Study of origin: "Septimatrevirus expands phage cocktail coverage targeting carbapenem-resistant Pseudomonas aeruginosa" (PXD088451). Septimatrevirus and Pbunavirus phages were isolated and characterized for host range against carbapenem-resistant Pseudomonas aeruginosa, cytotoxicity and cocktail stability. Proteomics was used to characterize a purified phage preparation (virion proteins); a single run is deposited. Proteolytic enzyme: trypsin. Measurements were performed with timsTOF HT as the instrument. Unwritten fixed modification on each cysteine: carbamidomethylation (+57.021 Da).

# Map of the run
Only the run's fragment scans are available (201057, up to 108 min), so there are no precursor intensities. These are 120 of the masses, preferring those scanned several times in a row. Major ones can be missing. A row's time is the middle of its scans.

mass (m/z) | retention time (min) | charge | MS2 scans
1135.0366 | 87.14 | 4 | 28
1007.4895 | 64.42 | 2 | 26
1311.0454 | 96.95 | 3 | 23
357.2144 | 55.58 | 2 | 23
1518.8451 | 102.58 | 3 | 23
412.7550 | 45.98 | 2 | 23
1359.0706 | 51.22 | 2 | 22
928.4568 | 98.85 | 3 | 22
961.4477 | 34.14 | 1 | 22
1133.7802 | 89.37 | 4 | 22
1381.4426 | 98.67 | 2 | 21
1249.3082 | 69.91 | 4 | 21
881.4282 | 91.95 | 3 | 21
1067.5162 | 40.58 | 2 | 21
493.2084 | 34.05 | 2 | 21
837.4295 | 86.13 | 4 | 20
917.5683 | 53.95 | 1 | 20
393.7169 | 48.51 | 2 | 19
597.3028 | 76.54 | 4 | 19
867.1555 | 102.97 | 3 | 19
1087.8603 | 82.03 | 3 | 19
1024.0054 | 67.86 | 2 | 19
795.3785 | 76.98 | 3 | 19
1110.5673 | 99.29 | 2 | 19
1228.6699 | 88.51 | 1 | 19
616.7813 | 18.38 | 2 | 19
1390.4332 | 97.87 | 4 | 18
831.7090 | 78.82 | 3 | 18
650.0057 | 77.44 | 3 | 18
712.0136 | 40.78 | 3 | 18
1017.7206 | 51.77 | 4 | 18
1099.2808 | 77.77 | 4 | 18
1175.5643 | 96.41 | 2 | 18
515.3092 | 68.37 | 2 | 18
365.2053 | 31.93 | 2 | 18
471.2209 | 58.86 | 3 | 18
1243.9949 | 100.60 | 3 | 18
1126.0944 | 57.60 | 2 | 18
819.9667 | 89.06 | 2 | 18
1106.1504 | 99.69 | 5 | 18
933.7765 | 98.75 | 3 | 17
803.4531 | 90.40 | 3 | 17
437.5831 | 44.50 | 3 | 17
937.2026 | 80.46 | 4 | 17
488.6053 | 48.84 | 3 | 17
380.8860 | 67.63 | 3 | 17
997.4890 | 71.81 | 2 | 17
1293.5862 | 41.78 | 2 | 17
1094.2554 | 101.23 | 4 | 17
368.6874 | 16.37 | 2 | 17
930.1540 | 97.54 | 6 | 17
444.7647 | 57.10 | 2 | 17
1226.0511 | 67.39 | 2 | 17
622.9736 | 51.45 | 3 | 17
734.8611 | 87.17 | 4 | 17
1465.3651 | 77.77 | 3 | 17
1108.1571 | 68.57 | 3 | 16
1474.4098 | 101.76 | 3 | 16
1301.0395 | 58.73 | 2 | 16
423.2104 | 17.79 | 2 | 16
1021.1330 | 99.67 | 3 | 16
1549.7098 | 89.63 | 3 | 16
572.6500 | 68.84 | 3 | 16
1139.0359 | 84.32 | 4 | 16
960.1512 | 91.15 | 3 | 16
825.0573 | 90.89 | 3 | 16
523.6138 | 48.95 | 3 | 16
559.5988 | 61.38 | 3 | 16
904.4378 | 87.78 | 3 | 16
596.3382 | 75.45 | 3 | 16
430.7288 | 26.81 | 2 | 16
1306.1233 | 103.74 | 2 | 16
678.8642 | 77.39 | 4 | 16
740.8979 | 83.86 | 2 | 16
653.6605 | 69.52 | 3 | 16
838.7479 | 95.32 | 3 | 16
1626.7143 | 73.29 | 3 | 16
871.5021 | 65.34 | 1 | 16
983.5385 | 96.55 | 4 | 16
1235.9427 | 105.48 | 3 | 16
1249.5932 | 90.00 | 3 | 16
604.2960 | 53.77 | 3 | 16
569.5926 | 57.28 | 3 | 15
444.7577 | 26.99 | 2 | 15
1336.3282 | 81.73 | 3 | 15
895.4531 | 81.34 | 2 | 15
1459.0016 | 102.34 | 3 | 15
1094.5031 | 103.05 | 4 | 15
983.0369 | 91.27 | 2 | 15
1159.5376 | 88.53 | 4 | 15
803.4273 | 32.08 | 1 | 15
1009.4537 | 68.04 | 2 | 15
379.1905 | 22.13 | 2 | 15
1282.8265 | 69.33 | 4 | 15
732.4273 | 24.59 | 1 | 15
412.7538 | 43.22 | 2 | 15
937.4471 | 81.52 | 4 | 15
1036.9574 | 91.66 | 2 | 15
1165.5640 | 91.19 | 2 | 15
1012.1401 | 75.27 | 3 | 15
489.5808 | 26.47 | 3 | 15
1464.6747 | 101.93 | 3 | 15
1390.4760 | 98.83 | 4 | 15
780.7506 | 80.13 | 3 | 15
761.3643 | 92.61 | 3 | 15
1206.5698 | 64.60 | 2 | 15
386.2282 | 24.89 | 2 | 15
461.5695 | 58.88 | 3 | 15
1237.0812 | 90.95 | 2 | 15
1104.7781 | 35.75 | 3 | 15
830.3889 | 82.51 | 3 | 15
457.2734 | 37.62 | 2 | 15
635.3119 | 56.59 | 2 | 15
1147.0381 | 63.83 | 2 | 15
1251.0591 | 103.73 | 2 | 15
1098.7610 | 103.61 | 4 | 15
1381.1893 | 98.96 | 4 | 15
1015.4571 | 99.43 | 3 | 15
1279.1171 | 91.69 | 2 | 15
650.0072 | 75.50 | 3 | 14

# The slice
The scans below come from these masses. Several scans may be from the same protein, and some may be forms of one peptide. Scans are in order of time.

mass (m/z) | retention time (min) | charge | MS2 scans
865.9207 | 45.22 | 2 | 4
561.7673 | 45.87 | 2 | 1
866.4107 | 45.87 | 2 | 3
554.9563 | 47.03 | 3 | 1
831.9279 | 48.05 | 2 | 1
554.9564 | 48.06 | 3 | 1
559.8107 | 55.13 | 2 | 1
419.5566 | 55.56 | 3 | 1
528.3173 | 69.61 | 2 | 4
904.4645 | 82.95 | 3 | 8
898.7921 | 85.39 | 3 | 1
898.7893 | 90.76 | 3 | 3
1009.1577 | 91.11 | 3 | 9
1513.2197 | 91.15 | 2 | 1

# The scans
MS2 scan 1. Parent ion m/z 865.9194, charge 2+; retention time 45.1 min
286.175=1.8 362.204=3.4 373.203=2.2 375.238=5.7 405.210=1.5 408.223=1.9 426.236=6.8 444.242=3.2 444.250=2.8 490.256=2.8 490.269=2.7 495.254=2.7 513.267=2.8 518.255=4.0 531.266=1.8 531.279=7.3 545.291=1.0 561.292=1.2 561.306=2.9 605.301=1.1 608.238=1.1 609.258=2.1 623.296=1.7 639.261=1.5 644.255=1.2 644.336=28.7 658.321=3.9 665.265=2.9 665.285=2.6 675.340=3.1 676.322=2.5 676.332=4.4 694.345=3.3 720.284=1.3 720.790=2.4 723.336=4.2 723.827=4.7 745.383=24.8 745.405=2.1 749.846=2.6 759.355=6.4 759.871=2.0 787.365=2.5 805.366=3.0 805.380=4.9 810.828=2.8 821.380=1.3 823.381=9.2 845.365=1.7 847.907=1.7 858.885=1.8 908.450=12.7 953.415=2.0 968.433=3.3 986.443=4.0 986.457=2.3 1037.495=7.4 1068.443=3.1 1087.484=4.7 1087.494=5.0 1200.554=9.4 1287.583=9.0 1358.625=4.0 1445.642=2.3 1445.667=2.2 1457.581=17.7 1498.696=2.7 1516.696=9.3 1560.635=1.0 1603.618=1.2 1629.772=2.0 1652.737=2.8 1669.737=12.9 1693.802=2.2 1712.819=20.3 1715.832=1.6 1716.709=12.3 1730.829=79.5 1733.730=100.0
Peptide: TLASASYEYTPNASQK
P(correct): 0.99
Explained peaks:
362.204,y3
644.336,y6
745.383,y7
908.450,y8
1037.495,y9
1200.554,y10
1287.583,y11
1358.625,y12
1445.642,y13
723.336,y13^2+
1516.696,y14
1629.772,y15
286.175,b3
373.203,b4
444.242,b5
531.279,b6
694.345,b7
823.381,b8
986.443,b9
1087.494,b10
1498.696,y14-H2O
749.846,y14-H2O^2+
426.236,b5-H2O
513.267,b6-H2O
676.332,b7-H2O
805.380,b8-H2O
968.433,b9-H2O
1730.829,precursor

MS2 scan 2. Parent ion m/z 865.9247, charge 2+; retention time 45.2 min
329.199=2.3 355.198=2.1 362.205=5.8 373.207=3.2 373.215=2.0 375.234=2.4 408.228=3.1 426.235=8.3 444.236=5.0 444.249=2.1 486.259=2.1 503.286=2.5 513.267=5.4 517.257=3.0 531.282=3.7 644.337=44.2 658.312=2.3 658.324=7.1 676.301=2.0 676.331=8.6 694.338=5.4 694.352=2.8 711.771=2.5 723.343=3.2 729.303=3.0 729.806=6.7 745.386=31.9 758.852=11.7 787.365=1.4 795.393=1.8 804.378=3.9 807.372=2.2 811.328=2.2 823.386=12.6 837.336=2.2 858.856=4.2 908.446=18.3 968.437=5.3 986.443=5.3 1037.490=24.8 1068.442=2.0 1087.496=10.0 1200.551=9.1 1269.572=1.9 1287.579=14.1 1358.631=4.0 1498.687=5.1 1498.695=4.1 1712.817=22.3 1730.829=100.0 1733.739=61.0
The same precursor as scan 1 and at about the same time. Recurring here: scan 1's y6, y7, y8, y9, y10, y11, y12 and y13^2+.
Peptide: TLASASYEYTPNASQK
P(correct): 0.90
Explained peaks:
362.205,y3
644.337,y6
745.386,y7
908.446,y8
1037.490,y9
1200.551,y10
1287.579,y11
1358.631,y12
723.343,y13^2+
758.852,y14^2+
373.207,b4
444.249,b5
531.282,b6
694.338,b7
823.386,b8
986.443,b9
1087.496,b10
1269.572,y11-H2O
1498.687,y14-H2O
355.198,b4-H2O
426.235,b5-H2O
513.267,b6-H2O
676.331,b7-H2O
968.437,b9-H2O
503.286,a6
795.393,a8
1730.829,precursor

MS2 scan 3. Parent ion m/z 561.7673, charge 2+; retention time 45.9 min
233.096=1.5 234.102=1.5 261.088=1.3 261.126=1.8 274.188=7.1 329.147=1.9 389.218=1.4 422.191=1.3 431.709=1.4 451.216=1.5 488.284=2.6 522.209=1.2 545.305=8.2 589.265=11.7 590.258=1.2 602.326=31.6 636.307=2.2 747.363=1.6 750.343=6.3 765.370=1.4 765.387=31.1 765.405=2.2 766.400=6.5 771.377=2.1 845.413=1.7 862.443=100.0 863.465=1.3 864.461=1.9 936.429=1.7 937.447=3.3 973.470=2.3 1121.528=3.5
Peptide: MEPYGGVDVR
P(correct): 0.99
Explained peaks:
274.188,y2
389.218,y3
488.284,y4
545.305,y5
602.326,y6
765.387,y7
862.443,y8
261.088,b2
845.413,y8-NH3
973.470,y9-H2O
233.096,a2
261.126,int(PY)
329.147,int(GGVD)
589.265,int(PYGGVD)

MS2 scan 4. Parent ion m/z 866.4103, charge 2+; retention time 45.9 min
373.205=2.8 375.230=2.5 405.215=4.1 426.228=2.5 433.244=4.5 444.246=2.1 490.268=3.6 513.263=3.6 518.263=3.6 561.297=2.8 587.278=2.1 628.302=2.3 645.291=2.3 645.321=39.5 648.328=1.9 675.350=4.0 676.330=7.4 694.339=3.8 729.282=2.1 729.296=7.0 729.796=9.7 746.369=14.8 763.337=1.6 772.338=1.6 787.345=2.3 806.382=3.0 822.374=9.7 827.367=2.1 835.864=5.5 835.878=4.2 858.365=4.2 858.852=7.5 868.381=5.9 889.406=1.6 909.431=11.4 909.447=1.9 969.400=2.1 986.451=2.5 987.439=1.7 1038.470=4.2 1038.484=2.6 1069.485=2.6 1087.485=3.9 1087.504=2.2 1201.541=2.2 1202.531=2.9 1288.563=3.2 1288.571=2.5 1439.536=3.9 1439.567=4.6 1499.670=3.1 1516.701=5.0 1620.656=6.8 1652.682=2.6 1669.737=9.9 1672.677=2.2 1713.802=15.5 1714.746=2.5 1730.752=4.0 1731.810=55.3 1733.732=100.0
Against scan 2, this peptide measures about 0.97 Da heavier. Recurring here: scan 2's b4, b5, b7, b9 and b10. Shifted by that mass: that scan's y6 to 645.321, y7 to 746.369, y8 to 909.431, y9 to 1038.470, y10 to 1201.541.
Peptide: TLASASYEYTPN[Deamidated]ASQK
P(correct): 0.90
Explained peaks:
433.244,y4
645.321,y6
746.369,y7
909.431,y8
1038.470,y9
1201.541,y10
1288.571,y11
373.205,b4
444.246,b5
694.339,b7
986.451,b9
1087.485,b10
628.302,y6-NH3
1499.670,y14-H2O
426.228,b5-H2O
513.263,b6-H2O
676.330,b7-H2O
1069.485,b10-H2O
1731.810,precursor

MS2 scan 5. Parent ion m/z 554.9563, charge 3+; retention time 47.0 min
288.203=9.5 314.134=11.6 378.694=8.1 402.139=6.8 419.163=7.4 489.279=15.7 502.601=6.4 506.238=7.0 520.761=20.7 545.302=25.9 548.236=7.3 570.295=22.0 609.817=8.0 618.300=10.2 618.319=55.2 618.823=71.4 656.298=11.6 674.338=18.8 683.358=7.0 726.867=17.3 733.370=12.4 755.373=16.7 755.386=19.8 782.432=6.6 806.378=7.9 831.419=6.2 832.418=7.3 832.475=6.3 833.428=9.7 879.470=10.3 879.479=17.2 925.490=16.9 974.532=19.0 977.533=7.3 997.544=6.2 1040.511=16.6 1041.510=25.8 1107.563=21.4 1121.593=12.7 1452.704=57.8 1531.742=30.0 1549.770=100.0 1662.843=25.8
Peptide: IPSEPVDGIHGSGELR
P(correct): 0.99
Explained peaks:
288.203,y2
618.319,y6
755.386,y7
925.490,y9
1040.511,y10
520.761,y10^2+
570.295,y11^2+
618.823,y12^2+
1452.704,y14
726.867,y14^2+
1549.770,y15
609.817,y12-H2O^2+
674.338,y13-H2O^2+
1531.742,y15-H2O
1662.843,precursor
314.134,int(PSE)

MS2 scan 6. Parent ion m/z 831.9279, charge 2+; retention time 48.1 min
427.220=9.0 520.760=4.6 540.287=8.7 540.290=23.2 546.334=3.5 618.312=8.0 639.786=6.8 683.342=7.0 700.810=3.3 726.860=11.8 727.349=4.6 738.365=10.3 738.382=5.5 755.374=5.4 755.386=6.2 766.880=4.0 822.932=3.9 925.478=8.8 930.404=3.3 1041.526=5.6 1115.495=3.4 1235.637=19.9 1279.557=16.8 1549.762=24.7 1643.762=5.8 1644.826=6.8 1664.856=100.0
Same neutral mass as scan 5, at another charge. Shared peaks include scan 5's y6, y7, y9, y10^2+, y14^2+ and y15.
Peptide: IPSEPVDGIHGSGELR
P(correct): 0.99
Explained peaks:
618.312,y6
755.374,y7
925.478,y9
520.760,y10^2+
683.342,y13^2+
726.860,y14^2+
1549.762,y15
427.220,b4
738.365,b7
766.880,y15-NH3^2+
822.932,precursor-H2O^2+

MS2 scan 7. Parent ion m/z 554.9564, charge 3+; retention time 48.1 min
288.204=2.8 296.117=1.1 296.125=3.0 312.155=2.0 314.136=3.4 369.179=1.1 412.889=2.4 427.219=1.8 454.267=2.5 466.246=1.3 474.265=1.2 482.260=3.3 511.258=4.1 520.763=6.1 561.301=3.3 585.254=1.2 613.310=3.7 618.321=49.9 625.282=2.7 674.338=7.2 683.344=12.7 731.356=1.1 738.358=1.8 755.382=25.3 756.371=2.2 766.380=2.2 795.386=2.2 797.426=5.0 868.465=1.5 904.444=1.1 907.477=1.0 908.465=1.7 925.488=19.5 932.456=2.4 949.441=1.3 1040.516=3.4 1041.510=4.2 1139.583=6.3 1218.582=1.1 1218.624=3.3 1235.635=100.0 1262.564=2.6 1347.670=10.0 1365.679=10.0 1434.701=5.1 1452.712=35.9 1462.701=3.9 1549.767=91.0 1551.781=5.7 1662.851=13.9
Same precursor as scan 5. Shared peaks include scan 5's y2, y6, y7, y9, y10, y10^2+, y14 and y15.
Peptide: IPSEPVDGIHGSGELR
P(correct): 0.99
Explained peaks:
288.204,y2
474.265,y4
561.301,y5
618.321,y6
755.382,y7
868.465,y8
925.488,y9
1040.516,y10
520.763,y10^2+
1139.583,y11
1365.679,y13
683.344,y13^2+
1452.712,y14
1549.767,y15
427.219,b4
795.386,b8
907.477,y9-H2O
1218.624,y12-H2O
1347.670,y13-H2O
674.338,y13-H2O^2+
1434.701,y14-H2O
766.380,y15-H2O^2+
1662.851,precursor
296.125,int(PSE-H2O)
312.155,int(PVD)
314.136,int(PSE)
369.179,int(PVDG)
482.260,int(PVDGI)
625.282,int(PSEPVD)

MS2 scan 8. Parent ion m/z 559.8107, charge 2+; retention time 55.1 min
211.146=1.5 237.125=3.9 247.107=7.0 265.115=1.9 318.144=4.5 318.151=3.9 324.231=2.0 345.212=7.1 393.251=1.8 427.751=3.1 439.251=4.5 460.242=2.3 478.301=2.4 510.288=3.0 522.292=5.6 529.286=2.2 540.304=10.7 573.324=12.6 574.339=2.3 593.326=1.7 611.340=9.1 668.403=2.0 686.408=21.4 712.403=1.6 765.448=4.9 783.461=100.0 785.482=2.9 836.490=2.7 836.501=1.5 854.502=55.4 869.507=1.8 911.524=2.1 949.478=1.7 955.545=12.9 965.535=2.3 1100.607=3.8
Peptide: YTAPLLDTPK
P(correct): 0.99
Explained peaks:
345.212,y3
460.242,y4
573.324,y5
686.408,y6
783.461,y7
854.502,y8
427.751,y8^2+
955.545,y9
265.115,b2
668.403,y6-H2O
765.448,y7-H2O
836.490,y8-H2O
247.107,b2-H2O
318.144,b3-H2O
237.125,a2
211.146,int(PL)
540.304,int(PLLDT)

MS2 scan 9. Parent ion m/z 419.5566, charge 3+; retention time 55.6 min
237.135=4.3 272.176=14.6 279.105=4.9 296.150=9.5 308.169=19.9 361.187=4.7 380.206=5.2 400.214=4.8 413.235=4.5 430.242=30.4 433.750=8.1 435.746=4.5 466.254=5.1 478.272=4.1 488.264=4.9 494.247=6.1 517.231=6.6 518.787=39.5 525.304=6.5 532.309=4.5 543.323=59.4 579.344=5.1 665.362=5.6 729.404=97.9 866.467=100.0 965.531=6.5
Peptide: GYAVHWLGTPR
P(correct): 0.99
Explained peaks:
272.176,y2
430.242,y4
543.323,y5
729.404,y6
866.467,y7
965.531,y8
518.787,y9^2+
525.304,y5-H2O
237.135,int(VH)

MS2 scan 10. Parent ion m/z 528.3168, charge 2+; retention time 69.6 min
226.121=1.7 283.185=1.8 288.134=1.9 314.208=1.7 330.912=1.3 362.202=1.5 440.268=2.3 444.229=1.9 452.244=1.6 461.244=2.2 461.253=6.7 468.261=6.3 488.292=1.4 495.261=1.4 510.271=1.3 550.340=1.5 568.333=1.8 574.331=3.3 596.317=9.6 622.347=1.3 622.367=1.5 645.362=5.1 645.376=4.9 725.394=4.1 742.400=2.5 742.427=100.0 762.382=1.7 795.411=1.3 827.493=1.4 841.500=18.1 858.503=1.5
Peptide: TLVPALWQK
P(correct): 0.99
Explained peaks:
461.253,y3
574.331,y4
645.376,y5
742.427,y6
841.500,y7
314.208,b3
444.229,y3-NH3
725.394,y6-NH3
468.261,int(PALW)
596.317,int(PALWQ)

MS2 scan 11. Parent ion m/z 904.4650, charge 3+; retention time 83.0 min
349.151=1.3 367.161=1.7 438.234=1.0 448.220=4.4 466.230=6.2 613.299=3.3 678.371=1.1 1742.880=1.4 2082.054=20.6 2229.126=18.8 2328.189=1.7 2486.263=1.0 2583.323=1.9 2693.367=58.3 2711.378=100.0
Peptide: QPGTVFPLESNGEPVHDFASLGLTAK
P(correct): 0.90
Explained peaks:
678.371,y13^2+
1742.880,y17
2082.054,y20
2229.126,y21
2328.189,y22
2486.263,y24
2583.323,y25
367.161,b4-NH3
466.230,b5-NH3
613.299,b6-NH3
2711.378,precursor

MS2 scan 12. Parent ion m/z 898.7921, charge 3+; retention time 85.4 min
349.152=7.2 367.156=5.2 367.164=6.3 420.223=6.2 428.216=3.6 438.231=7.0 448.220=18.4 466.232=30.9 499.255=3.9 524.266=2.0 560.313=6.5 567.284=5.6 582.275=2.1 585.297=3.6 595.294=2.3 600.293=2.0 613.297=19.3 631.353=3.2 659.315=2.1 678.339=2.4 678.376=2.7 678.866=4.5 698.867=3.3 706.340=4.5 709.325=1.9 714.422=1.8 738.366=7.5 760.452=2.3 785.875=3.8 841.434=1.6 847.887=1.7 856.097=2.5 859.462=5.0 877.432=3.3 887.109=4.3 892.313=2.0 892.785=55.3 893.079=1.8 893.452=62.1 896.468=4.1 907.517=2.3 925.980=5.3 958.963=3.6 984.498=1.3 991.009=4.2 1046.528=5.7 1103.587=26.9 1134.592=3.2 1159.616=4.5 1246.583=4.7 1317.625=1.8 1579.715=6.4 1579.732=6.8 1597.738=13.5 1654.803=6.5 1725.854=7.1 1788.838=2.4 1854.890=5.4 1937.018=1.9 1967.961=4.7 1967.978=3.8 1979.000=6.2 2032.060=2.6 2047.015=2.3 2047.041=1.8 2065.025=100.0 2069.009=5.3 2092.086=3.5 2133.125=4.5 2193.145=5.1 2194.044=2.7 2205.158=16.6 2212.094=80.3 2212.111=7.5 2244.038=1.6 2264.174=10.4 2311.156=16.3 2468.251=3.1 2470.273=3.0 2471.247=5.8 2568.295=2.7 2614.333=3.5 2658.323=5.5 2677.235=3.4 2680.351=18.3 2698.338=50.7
Peptide: QPGTVFPLESN[Ammonia-loss]GEPVHDFASLGLTAK
P(correct): 0.35
Explained peaks:
760.452,y8
907.517,y9
1159.616,y11
678.376,y13^2+
1725.854,y17
1854.890,y18
1967.978,y19
984.498,y19^2+
2065.025,y20
2212.094,y21
2311.156,y22
856.097,y25^3+
2047.015,y20-H2O
2194.044,y21-H2O
367.164,b4-NH3
466.232,b5-NH3
613.297,b6-NH3
1654.803,b16-H2O
958.963,b18-H2O^2+
892.785,precursor-H2O^3+

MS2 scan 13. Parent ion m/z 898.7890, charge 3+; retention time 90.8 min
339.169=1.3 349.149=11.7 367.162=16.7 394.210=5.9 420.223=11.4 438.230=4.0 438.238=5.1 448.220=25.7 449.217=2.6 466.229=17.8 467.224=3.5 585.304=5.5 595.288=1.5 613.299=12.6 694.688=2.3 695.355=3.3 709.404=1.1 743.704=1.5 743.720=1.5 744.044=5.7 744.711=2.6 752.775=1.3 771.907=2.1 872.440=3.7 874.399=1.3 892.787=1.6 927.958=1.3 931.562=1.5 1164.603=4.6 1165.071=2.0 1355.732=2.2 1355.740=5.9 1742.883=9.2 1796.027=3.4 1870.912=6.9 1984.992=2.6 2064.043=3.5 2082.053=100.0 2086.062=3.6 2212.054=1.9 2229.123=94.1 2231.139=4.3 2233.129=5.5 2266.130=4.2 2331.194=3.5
Relative to scan 11, the neutral mass is about 17.03 Da lighter. Shared peaks include that scan's y17, y20 and y21.
Peptide: [Gln->pyro-Glu]-QPGTVFPLESNGEPVHDFASLGLTAK
P(correct): 0.60
Explained peaks:
1355.732,y13
1742.883,y17
1984.992,y19
2082.053,y20
2229.123,y21
1164.603,y22^2+
367.162,b4
466.229,b5
613.299,b6
2064.043,y20-H2O
349.149,b4-H2O
448.220,b5-H2O
595.288,b6-H2O
339.169,a4
438.238,a5
585.304,a6
892.787,precursor-H2O^3+
449.217,int(PVHD)

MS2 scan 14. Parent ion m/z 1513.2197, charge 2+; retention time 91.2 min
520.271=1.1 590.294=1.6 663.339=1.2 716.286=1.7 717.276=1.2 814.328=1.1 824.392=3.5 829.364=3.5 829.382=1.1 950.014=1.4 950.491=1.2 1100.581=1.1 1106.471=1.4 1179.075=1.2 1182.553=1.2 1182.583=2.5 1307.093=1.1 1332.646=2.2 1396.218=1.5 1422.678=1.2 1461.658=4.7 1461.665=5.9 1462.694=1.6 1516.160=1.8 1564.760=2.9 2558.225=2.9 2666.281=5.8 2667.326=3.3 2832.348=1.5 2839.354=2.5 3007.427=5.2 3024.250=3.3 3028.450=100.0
Peptide: SVGDGQGDLYNLLEPAVDGSTIYAASAEGR
P(correct): 0.90
Explained peaks:
590.294,y6
824.392,y8
1182.583,y12
1564.760,y16
2667.326,y26
2839.354,y28
716.286,b8
829.364,b9
1106.471,b11
1332.646,b13
1461.665,b14

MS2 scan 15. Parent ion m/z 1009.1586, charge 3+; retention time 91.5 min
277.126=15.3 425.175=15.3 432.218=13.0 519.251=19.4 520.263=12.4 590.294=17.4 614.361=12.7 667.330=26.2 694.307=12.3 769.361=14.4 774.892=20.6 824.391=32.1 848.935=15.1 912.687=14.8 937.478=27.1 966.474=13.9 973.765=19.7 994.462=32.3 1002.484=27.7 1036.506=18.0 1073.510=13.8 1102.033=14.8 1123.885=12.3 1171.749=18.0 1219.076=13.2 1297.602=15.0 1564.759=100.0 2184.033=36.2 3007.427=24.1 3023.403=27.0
The same neutral mass as scan 14, at another charge and at about the same time. The peaks in common include that scan's y6, y8 and y16.
Peptide: SVGDGQGDLYNLLEPAVDGSTIYAASAEGR
P(correct): 0.60
Explained peaks:
432.218,y4
519.251,y5
590.294,y6
824.391,y8
937.478,y9
1297.602,y13
1564.759,y16
2184.033,b22-H2O

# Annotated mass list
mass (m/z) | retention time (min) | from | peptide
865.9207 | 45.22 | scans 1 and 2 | TLASASYEYTPNASQK
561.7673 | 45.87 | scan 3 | MEPYGGVDVR
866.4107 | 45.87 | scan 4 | TLASASYEYTPN[Deamidated]ASQK
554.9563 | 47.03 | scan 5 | IPSEPVDGIHGSGELR
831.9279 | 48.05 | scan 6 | IPSEPVDGIHGSGELR
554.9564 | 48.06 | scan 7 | IPSEPVDGIHGSGELR
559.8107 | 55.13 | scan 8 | YTAPLLDTPK
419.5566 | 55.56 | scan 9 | GYAVHWLGTPR
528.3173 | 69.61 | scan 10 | TLVPALWQK
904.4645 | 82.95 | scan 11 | QPGTVFPLESNGEPVHDFASLGLTAK
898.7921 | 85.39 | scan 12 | QPGTVFPLESN[Ammonia-loss]GEPVHDFASLGLTAK (only a guess)
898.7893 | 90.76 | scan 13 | [Gln->pyro-Glu]-QPGTVFPLESNGEPVHDFASLGLTAK (uncertain)
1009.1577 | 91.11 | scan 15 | SVGDGQGDLYNLLEPAVDGSTIYAASAEGR (uncertain)
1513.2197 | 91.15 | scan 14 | SVGDGQGDLYNLLEPAVDGSTIYAASAEGR